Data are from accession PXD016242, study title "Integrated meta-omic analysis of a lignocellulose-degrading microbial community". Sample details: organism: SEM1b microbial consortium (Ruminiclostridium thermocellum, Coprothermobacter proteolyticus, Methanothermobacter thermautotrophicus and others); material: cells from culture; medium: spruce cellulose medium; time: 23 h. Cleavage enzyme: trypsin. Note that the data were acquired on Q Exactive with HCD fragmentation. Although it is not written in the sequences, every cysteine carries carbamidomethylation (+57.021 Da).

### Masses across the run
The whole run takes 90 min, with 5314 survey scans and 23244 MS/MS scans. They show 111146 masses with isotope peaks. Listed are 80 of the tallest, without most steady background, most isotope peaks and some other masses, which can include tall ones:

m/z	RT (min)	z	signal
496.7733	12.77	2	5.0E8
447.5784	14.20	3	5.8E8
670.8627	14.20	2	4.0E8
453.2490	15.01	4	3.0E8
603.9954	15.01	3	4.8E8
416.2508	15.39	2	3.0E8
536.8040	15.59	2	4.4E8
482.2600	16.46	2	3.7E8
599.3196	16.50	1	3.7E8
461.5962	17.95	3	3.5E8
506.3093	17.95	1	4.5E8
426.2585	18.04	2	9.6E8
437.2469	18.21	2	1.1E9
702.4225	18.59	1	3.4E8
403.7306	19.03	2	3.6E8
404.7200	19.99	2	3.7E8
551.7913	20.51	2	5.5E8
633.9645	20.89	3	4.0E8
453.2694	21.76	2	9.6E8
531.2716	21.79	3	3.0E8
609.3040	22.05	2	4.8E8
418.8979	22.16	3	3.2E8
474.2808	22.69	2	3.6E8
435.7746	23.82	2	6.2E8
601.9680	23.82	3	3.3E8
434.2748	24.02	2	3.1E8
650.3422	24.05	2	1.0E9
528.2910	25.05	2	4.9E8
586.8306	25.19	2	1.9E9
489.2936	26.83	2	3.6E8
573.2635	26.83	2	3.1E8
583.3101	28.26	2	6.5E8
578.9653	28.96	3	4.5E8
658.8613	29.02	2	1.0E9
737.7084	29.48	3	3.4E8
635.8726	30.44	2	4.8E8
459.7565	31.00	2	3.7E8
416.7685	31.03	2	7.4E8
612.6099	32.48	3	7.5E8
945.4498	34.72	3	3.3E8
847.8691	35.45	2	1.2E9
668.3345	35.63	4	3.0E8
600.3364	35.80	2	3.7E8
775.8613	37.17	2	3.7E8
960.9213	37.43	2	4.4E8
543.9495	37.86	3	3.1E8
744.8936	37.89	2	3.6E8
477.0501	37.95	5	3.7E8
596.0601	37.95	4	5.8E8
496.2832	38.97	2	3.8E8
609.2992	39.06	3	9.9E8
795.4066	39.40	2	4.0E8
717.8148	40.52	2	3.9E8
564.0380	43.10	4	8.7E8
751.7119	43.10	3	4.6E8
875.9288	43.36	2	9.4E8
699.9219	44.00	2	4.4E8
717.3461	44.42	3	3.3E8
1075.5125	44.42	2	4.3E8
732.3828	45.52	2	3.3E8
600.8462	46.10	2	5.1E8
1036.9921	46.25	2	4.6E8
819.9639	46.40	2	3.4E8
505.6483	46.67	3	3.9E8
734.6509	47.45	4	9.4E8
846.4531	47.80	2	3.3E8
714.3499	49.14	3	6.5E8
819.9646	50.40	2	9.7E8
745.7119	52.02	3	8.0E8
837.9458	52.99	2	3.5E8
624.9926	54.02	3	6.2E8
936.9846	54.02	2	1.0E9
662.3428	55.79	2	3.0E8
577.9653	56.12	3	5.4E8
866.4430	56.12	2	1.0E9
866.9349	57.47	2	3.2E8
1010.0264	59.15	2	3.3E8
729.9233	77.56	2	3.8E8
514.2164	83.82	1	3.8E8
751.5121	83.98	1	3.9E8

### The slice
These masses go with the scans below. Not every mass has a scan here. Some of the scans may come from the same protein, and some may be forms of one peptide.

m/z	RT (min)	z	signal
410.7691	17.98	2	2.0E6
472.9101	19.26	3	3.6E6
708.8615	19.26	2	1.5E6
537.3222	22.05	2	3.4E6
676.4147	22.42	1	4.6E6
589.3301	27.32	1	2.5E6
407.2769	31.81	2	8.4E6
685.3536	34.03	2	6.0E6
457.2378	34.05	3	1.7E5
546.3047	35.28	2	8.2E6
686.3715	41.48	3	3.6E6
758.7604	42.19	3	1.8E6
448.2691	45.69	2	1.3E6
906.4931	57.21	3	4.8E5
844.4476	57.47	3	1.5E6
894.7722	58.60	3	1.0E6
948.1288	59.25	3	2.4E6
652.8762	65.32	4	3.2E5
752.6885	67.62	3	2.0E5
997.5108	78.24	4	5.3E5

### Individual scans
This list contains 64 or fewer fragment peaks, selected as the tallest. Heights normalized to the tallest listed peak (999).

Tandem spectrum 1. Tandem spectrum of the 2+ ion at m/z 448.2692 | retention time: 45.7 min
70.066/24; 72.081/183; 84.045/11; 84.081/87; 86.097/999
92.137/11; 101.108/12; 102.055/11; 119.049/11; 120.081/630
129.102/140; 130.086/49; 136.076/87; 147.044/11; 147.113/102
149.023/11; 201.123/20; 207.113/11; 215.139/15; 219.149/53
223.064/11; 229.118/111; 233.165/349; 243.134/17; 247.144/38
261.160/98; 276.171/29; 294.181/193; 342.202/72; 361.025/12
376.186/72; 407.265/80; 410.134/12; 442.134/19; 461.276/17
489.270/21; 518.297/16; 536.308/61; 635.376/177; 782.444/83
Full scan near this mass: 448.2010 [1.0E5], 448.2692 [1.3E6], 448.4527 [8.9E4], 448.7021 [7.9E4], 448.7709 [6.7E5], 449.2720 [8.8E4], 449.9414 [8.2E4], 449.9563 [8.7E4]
Best hit: LFVEIFK
P(correct): 0.99
Not ruled out: none
Protein: S-layer domain-containing protein (Cthe_1368, A3DF71, Acetivibrio thermocellus)
Assigned peaks:
mz,ion
86.097,imm L/I
120.081,imm F
233.165,a2
294.181,y2
72.081,imm V
635.376,y5
129.102,y1-H2O
229.118,int. VE
147.113,y1
261.160,b2
84.081,imm K-NH3
782.444,y6
407.265,y3
342.202,int. VEI
376.186,int. FVE
536.308,y4
219.149,int. FV-CO
130.086,y1-NH3
247.144,int. FV
276.171,y2-H2O
489.270,b4
201.123,int. VE-CO
461.276,a4
243.134,int. EI
518.297,y4-H2O
215.139,int. EI-CO
101.108,imm K
102.055,imm E
84.045,imm E-H2O

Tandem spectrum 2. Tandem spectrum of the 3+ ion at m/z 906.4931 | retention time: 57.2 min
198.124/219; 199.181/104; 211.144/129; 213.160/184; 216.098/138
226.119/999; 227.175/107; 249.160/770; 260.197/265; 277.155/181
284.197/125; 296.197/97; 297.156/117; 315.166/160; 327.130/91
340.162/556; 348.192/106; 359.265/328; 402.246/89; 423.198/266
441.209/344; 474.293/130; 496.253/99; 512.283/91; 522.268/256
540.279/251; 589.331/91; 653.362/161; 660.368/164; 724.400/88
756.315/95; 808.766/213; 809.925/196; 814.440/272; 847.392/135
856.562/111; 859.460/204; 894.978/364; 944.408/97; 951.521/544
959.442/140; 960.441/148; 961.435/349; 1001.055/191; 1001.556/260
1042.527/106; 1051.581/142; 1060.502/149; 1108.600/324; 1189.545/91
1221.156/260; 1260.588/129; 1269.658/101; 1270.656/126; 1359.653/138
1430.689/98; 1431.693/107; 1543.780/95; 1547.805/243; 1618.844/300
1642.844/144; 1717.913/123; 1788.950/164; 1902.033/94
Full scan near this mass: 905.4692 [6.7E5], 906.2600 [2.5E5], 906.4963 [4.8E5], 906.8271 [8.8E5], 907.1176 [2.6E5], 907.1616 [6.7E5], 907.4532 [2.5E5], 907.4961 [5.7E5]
Best hit: YLPQNTVIAVAGNFEEDRIIDVIK
P(correct): 0.99
Not ruled out: none
Protein: Peptidase M16 domain protein (Cthe_0419, A3DCH8, Acetivibrio thermocellus)
Assigned peaks:
mz,ion
249.160,a2
340.162,int. PQN
951.521,y17++
894.978,y16++
441.209,int. PQNT
359.265,y3
1108.600,y20++
1618.844,y14
814.440,y22+++
260.197,y2
1221.156,y22++
1001.556,y18++ M+1
540.279,int. PQNTV
1547.805,y13
859.460,y15++
809.925,y14++
1001.055,y18++
277.155,b2
1788.950,y16
653.362,int. PQNTVI
315.166,int. NTV
1051.581,y19++
474.293,y4
284.197,int. VIA
1717.913,y15
297.156,int. NTV-H2O
856.562,y7
1902.033,y17

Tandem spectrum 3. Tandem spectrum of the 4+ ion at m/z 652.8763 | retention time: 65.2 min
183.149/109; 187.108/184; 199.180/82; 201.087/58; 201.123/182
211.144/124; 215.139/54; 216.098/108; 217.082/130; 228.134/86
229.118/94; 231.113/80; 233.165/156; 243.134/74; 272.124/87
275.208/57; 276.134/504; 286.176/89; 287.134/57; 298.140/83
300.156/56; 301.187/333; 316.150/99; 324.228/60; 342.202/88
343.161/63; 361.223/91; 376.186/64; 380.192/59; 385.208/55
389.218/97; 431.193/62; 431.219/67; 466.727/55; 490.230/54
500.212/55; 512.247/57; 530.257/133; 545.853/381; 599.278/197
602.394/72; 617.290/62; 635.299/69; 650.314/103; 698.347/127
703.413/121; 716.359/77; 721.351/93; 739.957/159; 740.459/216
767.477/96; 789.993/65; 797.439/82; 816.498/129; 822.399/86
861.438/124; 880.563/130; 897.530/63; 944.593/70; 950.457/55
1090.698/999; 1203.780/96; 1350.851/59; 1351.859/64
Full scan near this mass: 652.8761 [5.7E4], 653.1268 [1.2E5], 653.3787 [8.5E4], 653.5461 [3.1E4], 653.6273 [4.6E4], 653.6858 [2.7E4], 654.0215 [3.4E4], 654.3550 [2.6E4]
Best hit: GSSQAVSVVTDVGAFIPILLHEIKK
P(correct): 0.99
Not ruled out: none
Protein: Ornithine cyclodeaminase (MTH_867, O26953, Methanothermobacter thermautotrophicus)
Assigned peaks:
mz,ion
1090.698,y9
276.134,int. GAF
545.853,y9++
740.459,y13++ M+1
599.278,b7-H2O
739.957,y13++
530.257,b6
880.563,y7
698.347,b8-H2O
703.413,int. PILLHE
316.150,int. VTD
389.218,int. GAFI
767.477,y6
1203.780,y10
286.176,int. VSV
272.124,int. DVG
228.134,int. VGA
298.140,int. VTD-H2O
716.359,b8
602.394,y10++
1351.859,y11 M+1
897.530,y16++
343.161,int. DVGA
617.290,b7
431.193,b5
324.228,int. IPI
380.192,int. LHE
1350.851,y11
512.247,b6-H2O
287.134,int. SQA
275.208,y2

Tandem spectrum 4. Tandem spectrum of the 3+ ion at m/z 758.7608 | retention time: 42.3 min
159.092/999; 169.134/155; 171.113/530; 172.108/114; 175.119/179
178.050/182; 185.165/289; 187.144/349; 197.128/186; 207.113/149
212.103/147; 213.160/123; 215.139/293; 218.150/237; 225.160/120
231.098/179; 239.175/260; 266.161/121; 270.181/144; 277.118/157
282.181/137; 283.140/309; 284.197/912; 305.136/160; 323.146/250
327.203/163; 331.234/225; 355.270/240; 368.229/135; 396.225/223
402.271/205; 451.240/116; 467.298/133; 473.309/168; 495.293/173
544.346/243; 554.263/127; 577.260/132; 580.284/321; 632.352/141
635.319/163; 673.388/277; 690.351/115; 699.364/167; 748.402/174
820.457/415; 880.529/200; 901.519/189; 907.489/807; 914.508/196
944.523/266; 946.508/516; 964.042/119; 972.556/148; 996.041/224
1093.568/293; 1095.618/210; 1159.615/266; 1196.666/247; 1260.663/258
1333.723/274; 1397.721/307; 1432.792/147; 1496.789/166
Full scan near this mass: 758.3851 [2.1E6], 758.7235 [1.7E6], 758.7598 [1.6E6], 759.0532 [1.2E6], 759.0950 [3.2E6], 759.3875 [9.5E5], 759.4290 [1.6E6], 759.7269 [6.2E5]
Best hit: IGLVGGPAIVHTGSAPVIAEM[Oxidation]IR
P(correct): 0.99
Not ruled out: none
Protein: Ornithine cyclodeaminase (MTH_867, O26953, Methanothermobacter thermautotrophicus)
Assigned peaks:
mz,ion
284.197,b3
171.113,b2
946.508,y19++
283.140,int. GGPA
1397.721,y13
1333.723,y13-CH4SO
944.523,y8
1159.615,y11
1260.663,y12
1196.666,y12-CH4SO
996.041,y20++
1095.618,y11-CH4SO
880.529,y8-CH4SO
914.508,y19-CH4SO++
175.119,y1
748.402,y6
699.364,y13++
1496.789,y14
327.203,int. GLVG
635.319,y5
212.103,int. GGP
1432.792,y14-CH4SO
270.181,int. GLV
282.181,int. PAI
964.042,y20-CH4SO++

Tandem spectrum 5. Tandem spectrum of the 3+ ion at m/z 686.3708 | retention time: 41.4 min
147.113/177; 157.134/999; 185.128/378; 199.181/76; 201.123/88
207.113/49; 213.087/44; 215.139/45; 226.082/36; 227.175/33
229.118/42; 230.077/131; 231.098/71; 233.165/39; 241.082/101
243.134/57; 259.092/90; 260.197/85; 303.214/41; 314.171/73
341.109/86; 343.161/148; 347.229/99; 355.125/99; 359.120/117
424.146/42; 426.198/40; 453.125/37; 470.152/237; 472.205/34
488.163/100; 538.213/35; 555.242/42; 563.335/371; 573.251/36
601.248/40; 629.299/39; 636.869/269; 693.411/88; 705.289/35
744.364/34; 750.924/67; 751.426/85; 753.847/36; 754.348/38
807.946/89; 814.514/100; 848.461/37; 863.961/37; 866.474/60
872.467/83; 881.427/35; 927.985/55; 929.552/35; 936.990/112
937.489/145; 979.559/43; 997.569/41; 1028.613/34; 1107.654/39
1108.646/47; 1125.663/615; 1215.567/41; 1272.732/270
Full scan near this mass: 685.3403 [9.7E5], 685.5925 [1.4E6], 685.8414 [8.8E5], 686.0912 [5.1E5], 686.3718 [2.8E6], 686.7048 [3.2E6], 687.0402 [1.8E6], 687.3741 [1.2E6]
Best hit: AIEENDIFPVDRPTISIK
P(correct): 0.99
Not ruled out: none
Protein: Trigger factor (tig, A3DJ09, Acetivibrio thermocellus)
Assigned peaks:
mz,ion
157.134,a2
1125.663,y10
185.128,b2
563.335,y10++
1272.732,y11
636.869,y11++
147.113,y1
343.161,int. NDI
937.489,y16++ M+1
230.077,int. ND
359.120,int. END
936.990,y16++
241.082,int. EE-H2O
814.514,y7
488.163,int. EEND
347.229,y3
259.092,int. EE
807.946,y14++
693.411,y12++
201.123,int. IS
341.109,int. END-H2O
751.426,y13++ M+1
260.197,y2
872.467,y15++
314.171,b3
231.098,int. EE-CO
750.924,y13++
243.134,int. IE
927.985,y16-H2O++
1108.646,y10-NH3
215.139,int. TI
229.118,int. DI
1107.654,y10-H2O
863.961,y15-NH3++
1028.613,y9
472.205,int. ENDI

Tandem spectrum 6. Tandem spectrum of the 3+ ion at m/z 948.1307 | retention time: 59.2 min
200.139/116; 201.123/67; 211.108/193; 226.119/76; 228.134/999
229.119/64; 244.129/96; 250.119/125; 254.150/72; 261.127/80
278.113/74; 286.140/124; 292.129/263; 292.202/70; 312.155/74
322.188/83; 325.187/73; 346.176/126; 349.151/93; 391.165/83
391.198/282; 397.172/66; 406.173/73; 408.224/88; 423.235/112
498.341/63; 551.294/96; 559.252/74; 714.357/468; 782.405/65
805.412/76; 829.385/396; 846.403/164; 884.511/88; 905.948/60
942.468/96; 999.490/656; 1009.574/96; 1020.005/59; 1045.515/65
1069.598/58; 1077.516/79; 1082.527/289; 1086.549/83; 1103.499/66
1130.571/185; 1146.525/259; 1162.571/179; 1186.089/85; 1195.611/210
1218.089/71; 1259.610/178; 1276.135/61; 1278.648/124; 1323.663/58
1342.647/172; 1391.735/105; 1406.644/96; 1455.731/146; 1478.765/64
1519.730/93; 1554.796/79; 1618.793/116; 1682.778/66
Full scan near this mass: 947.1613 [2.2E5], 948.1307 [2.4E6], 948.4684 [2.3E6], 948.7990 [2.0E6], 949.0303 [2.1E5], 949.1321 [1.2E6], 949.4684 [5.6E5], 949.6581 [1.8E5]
Best hit: LNYQGLDLDKYLM[Oxidation]IM[Oxidation]GIDYQTFR
P(correct): 0.99
Not ruled out: none
Protein: Trigger factor (tig, A3DJ09, Acetivibrio thermocellus)
Assigned peaks:
mz,ion
228.134,b2
999.490,y8
714.357,y5
829.385,y6
1082.527,y9-CH4SO
391.198,b3
292.129,int. YQ
1146.525,y9
1195.611,y10-CH4SO
211.108,b2-NH3
1130.571,y19-CH4SO++
1162.571,y19++
1259.610,y10
1342.647,y11-CH4SO
1455.731,y12-CH4SO
250.119,int. NY-CO
286.140,int. GLD
1618.793,y13-CH4SO
200.139,a2
423.235,y3
942.468,y7
551.294,y4
244.129,int. DK
1406.644,y11
1519.730,y12
349.151,int. YQG
322.188,y2
261.127,int. LM[Oxidation]
1077.516,y17++
278.113,int. NY
559.252,b5-NH3
406.173,int. NYQ
1218.089,y20-NH3++
201.123,int. LD-CO
1682.778,y13
1045.515,y17-CH4SO++
229.119,int. LD
905.948,y14++
1020.005,y16++
1323.663,b11

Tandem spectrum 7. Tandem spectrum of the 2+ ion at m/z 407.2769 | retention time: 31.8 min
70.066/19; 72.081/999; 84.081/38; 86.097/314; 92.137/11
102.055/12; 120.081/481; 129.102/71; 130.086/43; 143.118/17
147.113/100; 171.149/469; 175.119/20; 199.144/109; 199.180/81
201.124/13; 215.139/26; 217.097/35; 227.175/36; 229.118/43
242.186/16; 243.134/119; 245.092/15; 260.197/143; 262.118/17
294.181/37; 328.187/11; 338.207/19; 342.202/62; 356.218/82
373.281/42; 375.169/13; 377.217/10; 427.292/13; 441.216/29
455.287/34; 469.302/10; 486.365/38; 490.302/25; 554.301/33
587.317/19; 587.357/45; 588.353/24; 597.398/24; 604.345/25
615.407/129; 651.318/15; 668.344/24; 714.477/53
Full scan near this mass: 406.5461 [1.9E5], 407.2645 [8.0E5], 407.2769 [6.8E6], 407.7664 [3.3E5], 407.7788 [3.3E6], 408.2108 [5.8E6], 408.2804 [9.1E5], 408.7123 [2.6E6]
Best hit: VVELIIK
P(correct): 0.98
Not ruled out: none
Protein: Peptidase M16 domain protein (Cthe_0419, A3DCH8, Acetivibrio thermocellus)
Assigned peaks:
mz,ion
72.081,imm V
171.149,a2
86.097,imm L/I
260.197,y2
615.407,y5
243.134,int. EL
199.144,b2
147.113,y1
356.218,int. ELI
199.180,int. LI-CO
129.102,y1-H2O
342.202,int. VEL
714.477,y6
130.086,y1-NH3
229.118,int. VE
373.281,y3
84.081,imm K-NH3
486.365,y4
227.175,int. LI
455.287,int. VELI
215.139,int. EL-CO
597.398,y5-H2O
338.207,int. ELI-H2O
242.186,y2-H2O
201.124,int. VE-CO
102.055,imm E
328.187,b3
469.302,int. ELII

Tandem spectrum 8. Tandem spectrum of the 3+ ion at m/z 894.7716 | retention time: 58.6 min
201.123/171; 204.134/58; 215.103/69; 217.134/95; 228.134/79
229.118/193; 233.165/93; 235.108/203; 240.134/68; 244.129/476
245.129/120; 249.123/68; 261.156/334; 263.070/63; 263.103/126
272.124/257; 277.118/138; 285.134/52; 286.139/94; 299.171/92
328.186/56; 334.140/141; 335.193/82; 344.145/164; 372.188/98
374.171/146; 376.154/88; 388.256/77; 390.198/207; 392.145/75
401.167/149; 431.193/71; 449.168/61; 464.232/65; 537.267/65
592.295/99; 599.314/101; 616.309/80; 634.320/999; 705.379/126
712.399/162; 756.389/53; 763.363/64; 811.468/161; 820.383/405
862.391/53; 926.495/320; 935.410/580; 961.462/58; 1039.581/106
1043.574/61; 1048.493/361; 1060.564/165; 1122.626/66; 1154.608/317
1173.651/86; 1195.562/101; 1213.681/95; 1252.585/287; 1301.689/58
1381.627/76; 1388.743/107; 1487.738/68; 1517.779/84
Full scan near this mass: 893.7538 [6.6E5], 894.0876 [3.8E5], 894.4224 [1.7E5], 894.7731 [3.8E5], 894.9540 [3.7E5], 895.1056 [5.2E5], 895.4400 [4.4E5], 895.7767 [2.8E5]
Best hit: GIQKGDIVDIDFEGFIDGEPFEGGK
P(correct): 0.99
Not ruled out: none
Protein: Trigger factor (tig, A3DJ09, Acetivibrio thermocellus)
Assigned peaks:
mz,ion
634.320,y6
935.410,y9
244.129,y3-NH3
820.383,y8
1048.493,y10
261.156,y3
926.495,b9
1154.608,b11
1252.585,y12
390.198,y4
235.108,int. DF-CO
229.118,int. DI
201.123,int. DI-CO
344.145,int. DID
712.399,b7
811.468,b8
374.171,int. EPF
334.140,int. FEG
277.118,int. FE
263.103,int. DF
245.129,int. PF
1039.581,b10
599.314,b6
1195.562,y11
372.188,y4-H2O
217.134,int. PF-CO
286.139,int. GDI
299.171,b3
616.309,y6-H2O
1381.627,y13
392.145,int. DFE
431.193,int. GEPF
215.103,int. VD
249.123,int. FE-CO
1487.738,b14
537.267,y5
763.363,y7
449.168,int. DFEG
204.134,y2
328.186,int. DIV

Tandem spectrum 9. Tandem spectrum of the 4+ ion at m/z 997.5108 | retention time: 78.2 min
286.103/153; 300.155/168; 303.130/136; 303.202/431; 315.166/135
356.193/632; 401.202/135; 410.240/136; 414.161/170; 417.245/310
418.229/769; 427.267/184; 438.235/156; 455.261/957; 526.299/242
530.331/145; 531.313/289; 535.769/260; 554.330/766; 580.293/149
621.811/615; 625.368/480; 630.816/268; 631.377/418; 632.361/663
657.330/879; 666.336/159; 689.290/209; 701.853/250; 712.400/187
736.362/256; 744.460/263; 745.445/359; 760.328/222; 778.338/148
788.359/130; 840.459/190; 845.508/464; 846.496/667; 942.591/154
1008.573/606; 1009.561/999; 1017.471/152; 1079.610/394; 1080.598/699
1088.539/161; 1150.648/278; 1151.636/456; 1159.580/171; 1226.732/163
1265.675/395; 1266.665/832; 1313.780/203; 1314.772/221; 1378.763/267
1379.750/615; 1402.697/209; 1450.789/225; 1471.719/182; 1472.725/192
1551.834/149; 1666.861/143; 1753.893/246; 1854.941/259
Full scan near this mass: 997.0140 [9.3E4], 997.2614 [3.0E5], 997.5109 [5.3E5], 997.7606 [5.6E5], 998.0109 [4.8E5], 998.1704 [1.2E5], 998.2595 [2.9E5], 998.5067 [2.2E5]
Best hit: unassigned

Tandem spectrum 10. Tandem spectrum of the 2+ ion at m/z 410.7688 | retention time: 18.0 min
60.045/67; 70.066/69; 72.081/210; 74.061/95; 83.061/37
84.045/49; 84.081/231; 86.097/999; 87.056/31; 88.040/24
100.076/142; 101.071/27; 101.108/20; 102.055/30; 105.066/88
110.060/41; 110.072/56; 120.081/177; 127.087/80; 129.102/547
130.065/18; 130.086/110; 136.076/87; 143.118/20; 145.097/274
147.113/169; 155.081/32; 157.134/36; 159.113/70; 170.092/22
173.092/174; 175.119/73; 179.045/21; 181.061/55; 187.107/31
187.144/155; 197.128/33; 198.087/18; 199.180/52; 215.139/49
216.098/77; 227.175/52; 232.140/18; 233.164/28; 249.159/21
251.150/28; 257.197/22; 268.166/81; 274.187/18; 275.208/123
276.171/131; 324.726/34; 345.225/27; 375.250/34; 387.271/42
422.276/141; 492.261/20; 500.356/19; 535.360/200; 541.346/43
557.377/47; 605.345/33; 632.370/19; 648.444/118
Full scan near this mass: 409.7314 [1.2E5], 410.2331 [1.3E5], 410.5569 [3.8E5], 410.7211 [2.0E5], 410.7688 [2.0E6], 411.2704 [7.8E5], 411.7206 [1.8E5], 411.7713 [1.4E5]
Best hit: ATILFKK
P(correct): 0.99
Not ruled out: none
Protein: Trigger factor (tig, A3DJ09, Acetivibrio thermocellus)
Assigned peaks:
mz,ion
86.097,imm L/I
129.102,y1-H2O
145.097,a2
84.081,imm K-NH3
535.360,y4
120.081,imm F
173.092,b2
147.113,y1
187.144,int. TI-CO
422.276,y3
276.171,int. FK
275.208,y2
648.444,y5
130.086,y1-NH3
74.061,imm T
268.166,b3-H2O
227.175,int. IL
199.180,int. IL-CO
215.139,int. TI
324.726,y5++
375.250,y6++
197.128,int. TI-H2O
155.081,b2-H2O
257.197,y2-H2O
101.108,imm K

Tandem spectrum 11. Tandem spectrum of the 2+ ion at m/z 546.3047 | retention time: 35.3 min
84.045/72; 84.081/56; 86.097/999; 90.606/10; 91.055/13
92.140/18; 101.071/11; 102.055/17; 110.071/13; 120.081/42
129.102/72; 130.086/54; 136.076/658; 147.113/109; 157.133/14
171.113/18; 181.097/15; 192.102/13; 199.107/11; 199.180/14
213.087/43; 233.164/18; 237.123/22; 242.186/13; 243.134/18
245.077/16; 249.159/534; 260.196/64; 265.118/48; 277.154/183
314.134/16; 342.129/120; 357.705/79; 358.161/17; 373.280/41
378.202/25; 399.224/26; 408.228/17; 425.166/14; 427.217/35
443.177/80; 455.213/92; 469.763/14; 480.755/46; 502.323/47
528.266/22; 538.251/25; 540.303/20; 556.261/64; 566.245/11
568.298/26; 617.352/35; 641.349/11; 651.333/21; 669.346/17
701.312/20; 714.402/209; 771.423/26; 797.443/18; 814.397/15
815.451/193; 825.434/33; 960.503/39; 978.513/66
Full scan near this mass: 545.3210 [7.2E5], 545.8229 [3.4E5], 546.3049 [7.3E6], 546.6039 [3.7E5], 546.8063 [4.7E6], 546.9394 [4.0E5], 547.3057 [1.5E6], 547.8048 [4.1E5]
Best hit: IYTPDEILK
P(correct): 0.99
Not ruled out: none
Protein: Peptidase M16 domain protein (Cthe_0419, A3DCH8, Acetivibrio thermocellus)
Assigned peaks:
mz,ion
86.097,imm L/I
136.076,imm Y
249.159,a2
714.402,y6
815.451,y7
277.154,b2
342.129,int. PDE
147.113,y1
455.213,int. PDEI
443.177,int. TPDE
357.705,y6++
84.045,imm E-H2O
129.102,y1-H2O
978.513,y8
260.196,y2
84.081,imm K-NH3
130.086,y1-NH3
265.118,int. YT
502.323,y4
480.755,y8-H2O++
213.087,int. PD
373.280,y3
960.503,y8-H2O
617.352,y5
399.224,y7-H2O++
568.298,int. PDEIL
378.202,b3
237.123,int. YT-CO
701.312,b6-H2O
797.443,y7-H2O
243.134,int. EI
171.113,int. TP-CO
102.055,imm E
408.228,y7++
358.161,int. DEI
314.134,int. TPD
245.077,int. DE
181.097,int. TP-H2O
814.397,b7-H2O
242.186,y2-H2O
199.107,int. TP

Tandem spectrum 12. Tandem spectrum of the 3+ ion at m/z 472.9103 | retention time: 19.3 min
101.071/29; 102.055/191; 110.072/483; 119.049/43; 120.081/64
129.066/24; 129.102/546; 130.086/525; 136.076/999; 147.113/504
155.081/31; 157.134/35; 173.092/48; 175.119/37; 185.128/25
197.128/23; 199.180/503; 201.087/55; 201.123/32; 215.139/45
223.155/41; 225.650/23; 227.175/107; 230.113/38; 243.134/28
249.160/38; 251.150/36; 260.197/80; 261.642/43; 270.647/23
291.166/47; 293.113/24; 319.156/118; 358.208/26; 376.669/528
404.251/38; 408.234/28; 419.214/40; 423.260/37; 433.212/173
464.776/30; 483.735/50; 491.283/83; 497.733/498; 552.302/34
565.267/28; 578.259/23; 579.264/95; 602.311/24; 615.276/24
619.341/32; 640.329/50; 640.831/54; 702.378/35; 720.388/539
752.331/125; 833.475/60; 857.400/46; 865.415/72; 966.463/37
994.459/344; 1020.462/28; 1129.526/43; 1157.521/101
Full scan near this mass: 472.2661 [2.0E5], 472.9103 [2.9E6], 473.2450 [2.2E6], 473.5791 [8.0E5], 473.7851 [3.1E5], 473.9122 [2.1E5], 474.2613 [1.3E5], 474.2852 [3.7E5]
Best hit: HLRDDDIEYIK
P(correct): 0.99
Not ruled out: none
Protein: Trigger factor (tig, A3DJ09, Acetivibrio thermocellus)
Assigned peaks:
mz,ion
136.076,imm Y
129.102,y1-H2O
376.669,b6++
130.086,y1-NH3
147.113,y1
497.733,b8++
110.072,imm H
994.459,b8
102.055,imm E
433.212,b7++
752.331,b6
319.156,b5++
1157.521,b9
579.264,b9++
260.197,y2
865.415,b7
640.831,y10++ M+1
640.329,y10++
215.139,int. IE-CO
1129.526,a9
261.642,b4++
223.155,a2
966.463,a8
423.260,y3
251.150,b2
552.302,y4
243.134,int. IE
293.113,int. EY
Probable co-eluting peptide: LITQSLGSK (2+, m/z 473.78): b2 227.175, y3 291.166, y4 404.251, y5 491.283, y6 619.341, y7 720.388, y8 833.475

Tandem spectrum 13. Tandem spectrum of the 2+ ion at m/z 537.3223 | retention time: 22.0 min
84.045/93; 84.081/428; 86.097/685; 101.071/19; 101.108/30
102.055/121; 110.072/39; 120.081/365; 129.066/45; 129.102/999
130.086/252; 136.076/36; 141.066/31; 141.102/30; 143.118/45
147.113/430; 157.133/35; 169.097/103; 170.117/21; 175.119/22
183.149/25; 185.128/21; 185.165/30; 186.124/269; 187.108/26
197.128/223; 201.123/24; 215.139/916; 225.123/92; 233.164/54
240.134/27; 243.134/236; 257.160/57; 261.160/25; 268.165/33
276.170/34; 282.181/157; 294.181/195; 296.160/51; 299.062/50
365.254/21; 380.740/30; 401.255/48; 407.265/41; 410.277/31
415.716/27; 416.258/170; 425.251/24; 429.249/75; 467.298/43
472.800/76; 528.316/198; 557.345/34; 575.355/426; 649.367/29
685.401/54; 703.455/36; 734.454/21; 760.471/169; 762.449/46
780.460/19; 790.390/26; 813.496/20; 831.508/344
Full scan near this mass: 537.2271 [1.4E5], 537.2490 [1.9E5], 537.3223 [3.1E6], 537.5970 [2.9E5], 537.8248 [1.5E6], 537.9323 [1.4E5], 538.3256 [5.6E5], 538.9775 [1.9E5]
Best hit: ELAGKPALFK
P(correct): 0.99
Not ruled out: none
Protein: Trigger factor (tig, A3DJ09, Acetivibrio thermocellus)
Assigned peaks:
mz,ion
129.102,y1-H2O
215.139,a2
86.097,imm L/I
147.113,y1
84.081,imm K-NH3
575.355,y5
120.081,imm F
831.508,y8
186.124,int. GK
130.086,y1-NH3
243.134,b2
528.316,prec-H2O++
294.181,y2
416.258,y8++
760.471,y7
282.181,int. PAL
102.055,a1
169.097,int. PA
84.045,imm E-H2O
225.123,b2-H2O
472.800,y9++
429.249,int. PALF
257.160,int. AGK
233.164,int. LF-CO
296.160,b3-H2O
762.449,b8-H2O
129.066,int. AG
407.265,y3
703.455,y6
157.133,int. LA-CO
276.170,y2-H2O
410.277,int. KPAL
141.102,int. PA-CO
380.740,y7++
101.108,imm K
649.367,b7-H2O
261.160,int. LF
185.128,int. LA
101.071,int. AG-CO
780.460,b8

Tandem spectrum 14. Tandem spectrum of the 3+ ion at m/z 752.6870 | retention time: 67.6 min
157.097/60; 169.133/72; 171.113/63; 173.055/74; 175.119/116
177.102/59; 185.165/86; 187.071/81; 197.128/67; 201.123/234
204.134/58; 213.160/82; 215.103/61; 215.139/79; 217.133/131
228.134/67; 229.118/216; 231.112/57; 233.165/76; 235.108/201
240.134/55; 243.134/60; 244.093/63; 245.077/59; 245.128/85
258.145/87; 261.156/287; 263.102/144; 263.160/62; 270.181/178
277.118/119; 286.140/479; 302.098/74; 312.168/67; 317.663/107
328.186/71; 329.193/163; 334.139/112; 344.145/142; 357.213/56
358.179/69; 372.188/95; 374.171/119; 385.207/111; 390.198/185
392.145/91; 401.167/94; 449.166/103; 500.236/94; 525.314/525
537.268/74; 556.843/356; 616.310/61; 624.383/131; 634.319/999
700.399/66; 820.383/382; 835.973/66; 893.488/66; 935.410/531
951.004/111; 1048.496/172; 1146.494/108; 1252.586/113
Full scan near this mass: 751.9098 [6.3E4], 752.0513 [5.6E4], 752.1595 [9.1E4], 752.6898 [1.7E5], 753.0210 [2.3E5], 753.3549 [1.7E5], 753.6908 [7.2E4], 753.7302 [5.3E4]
Relative to scan 8, the neutral mass is about 426.25 Da lighter. Recurring here: that scan's y3, y4, y5, y6, y8, y9, y10 and y12. Shifted by that mass: that scan's b6 to 173.055 (b2 here), b7 to 286.140 (b3 here), b8 to 385.207 (b4 here), b9 to 500.236 (b5 here).
Best hit: GDIVDIDFEGFIDGEPFEGGK
P(correct): 0.99
Not ruled out: none
Protein: Trigger factor (tig, A3DJ09, Acetivibrio thermocellus)
Assigned peaks:
mz,ion
634.319,y6
935.410,y9
286.140,b3
820.383,y8
261.156,y3
201.123,int. DI-CO
229.118,int. DI
235.108,int. DF-CO
390.198,y4
1048.496,y10
263.102,int. DF
344.145,int. DID
217.133,int. PF-CO
374.171,int. EPF
277.118,int. FE
1252.586,y12
334.139,int. FEG
385.207,b4
317.663,y6++
449.166,int. DFEG
372.188,y4-H2O
500.236,b5
392.145,int. DFE
258.145,a3
185.165,int. IV-CO
245.128,int. PF
213.160,int. IV
187.071,int. EG
302.098,int. DGE
173.055,b2
537.268,y5
328.186,int. DIV
244.093,int. EGG
215.103,int. VD
616.310,y6-H2O
204.134,y2
357.213,a4

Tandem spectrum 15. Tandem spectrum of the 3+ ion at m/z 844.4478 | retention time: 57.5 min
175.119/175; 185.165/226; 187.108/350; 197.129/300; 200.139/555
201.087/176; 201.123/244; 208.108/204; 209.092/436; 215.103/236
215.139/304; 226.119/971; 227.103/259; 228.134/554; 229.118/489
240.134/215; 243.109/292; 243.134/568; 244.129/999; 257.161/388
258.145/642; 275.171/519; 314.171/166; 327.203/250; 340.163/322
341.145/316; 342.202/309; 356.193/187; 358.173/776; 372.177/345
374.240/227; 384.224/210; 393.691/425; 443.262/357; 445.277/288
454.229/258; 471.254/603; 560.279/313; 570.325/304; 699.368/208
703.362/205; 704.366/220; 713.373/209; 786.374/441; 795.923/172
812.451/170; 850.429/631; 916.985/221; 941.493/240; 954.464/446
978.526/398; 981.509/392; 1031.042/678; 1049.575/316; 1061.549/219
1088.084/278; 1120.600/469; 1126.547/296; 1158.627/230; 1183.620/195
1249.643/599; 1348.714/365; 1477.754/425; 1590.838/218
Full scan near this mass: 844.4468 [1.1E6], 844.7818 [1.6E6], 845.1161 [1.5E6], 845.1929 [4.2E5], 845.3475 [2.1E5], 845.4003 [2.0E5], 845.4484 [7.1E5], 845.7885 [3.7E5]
Best hit: DKNIVELEIEVEAAKFEEAVQK
P(correct): 0.99
Not ruled out: none
Protein: Trigger factor (tig, A3DJ09, Acetivibrio thermocellus)
Assigned peaks:
mz,ion
244.129,b2
226.119,b2-H2O
358.173,b3
1031.042,y18++
258.145,y2-NH3
850.429,y7
471.254,b4
1249.643,y11
243.134,int. EL
200.139,int. AK
228.134,int. NI
275.171,y2
229.118,int. VE
1120.600,y10
1477.754,y13
978.526,y8
981.509,y17++
257.161,y2-H2O
1348.714,y12
443.262,a4
372.177,int. ELE
340.163,b3-H2O
341.145,b3-NH3
342.202,int. IVE
215.139,int. EL-CO
570.325,b5
445.277,y4
227.103,b2-NH3
454.229,b4-NH3
327.203,int. NIV
201.123,int. VE-CO
941.493,b8
374.240,y3
916.985,y16++
1590.838,y14
699.368,b6
703.362,y6
1183.620,b10
201.087,int. EA
795.923,y14++
812.451,b7

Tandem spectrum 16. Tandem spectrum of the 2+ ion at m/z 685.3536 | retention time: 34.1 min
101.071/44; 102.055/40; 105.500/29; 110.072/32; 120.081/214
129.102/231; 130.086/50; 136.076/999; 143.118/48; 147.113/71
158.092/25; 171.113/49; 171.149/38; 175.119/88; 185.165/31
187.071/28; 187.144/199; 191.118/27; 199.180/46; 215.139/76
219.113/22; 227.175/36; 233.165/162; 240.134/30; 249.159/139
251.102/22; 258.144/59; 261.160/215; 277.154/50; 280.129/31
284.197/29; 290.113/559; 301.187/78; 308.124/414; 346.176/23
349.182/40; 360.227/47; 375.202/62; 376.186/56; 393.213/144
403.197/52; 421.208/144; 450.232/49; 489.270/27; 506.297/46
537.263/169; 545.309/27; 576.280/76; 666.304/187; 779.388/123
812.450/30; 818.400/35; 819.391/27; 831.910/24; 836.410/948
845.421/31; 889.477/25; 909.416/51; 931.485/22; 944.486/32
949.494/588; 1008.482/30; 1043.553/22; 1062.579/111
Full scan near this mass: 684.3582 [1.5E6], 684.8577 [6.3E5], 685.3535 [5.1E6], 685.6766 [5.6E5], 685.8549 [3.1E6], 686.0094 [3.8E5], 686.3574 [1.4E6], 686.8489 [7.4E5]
Best hit: GSYILGLESTSSR
P(correct): 0.99
Not ruled out: none
Protein: Peptidase M16 domain protein (Cthe_0419, A3DCH8, Acetivibrio thermocellus)
Assigned peaks:
mz,ion
136.076,imm Y
836.410,y8
949.494,y9
290.113,b3-H2O
308.124,b3
666.304,y6
537.263,y5
393.213,a4
421.208,b4
249.159,int. YI-CO
779.388,y7
1062.579,y10
175.119,y1
403.197,b4-H2O
277.154,int. YI
450.232,y4
171.113,int. LG
143.118,int. LG-CO
199.180,int. IL-CO
349.182,y3
102.055,imm E
227.175,int. IL
818.400,y8-H2O
280.129,a3
284.197,int. ILG
819.391,y8-NH3
158.092,y1-NH3
931.485,y9-H2O
251.102,int. SY

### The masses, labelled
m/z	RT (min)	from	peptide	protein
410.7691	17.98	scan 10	ATILFKK	tig
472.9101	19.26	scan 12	HLRDDDIEYIK	tig
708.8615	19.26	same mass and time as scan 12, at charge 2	HLRDDDIEYIK	tig
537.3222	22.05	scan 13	ELAGKPALFK	tig
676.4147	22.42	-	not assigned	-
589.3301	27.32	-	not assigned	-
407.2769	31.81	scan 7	VVELIIK	Peptidase M16 domain protein (A3DCH8)
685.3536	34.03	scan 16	GSYILGLESTSSR	Peptidase M16 domain protein (A3DCH8)
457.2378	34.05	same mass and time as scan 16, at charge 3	GSYILGLESTSSR	Peptidase M16 domain protein (A3DCH8)
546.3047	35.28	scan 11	IYTPDEILK	Peptidase M16 domain protein (A3DCH8)
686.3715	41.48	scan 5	AIEENDIFPVDRPTISIK	tig
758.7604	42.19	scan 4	IGLVGGPAIVHTGSAPVIAEM[Oxidation]IR	MTH_867
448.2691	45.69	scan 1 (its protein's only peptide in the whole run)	LFVEIFK	S-layer domain-containing protein (A3DF71) (rests on one peptide)
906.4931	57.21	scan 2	YLPQNTVIAVAGNFEEDRIIDVIK	Peptidase M16 domain protein (A3DCH8)
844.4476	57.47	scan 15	DKNIVELEIEVEAAKFEEAVQK	tig
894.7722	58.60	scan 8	GIQKGDIVDIDFEGFIDGEPFEGGK	tig
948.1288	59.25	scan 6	LNYQGLDLDKYLM[Oxidation]IM[Oxidation]GIDYQTFR	tig
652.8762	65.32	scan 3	GSSQAVSVVTDVGAFIPILLHEIKK	MTH_867
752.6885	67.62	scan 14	GDIVDIDFEGFIDGEPFEGGK	tig
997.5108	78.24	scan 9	not assigned	-

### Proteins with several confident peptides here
- Scans 2, 7, 11 and 16: 4 peptides of Peptidase M16 domain protein (Cthe_0419, A3DCH8, Acetivibrio thermocellus). These scans cover residues 179-202, 312-318, 342-354 and 368-376 of its 419 residues.
- Scans 3 and 4: 2 peptides of Ornithine cyclodeaminase (MTH_867, O26953, Methanothermobacter thermautotrophicus). These scans cover residues 203-225 and 381-405 of its 411 residues.
- Scans 5, 6, 8, 10, 12, 13, 14 and 15: 8 peptides of Trigger factor (tig, A3DJ09, Acetivibrio thermocellus). These scans cover residues 9-30, 79-96, 159-183, 227-236, 323-345 and 399-416 of its 428 residues.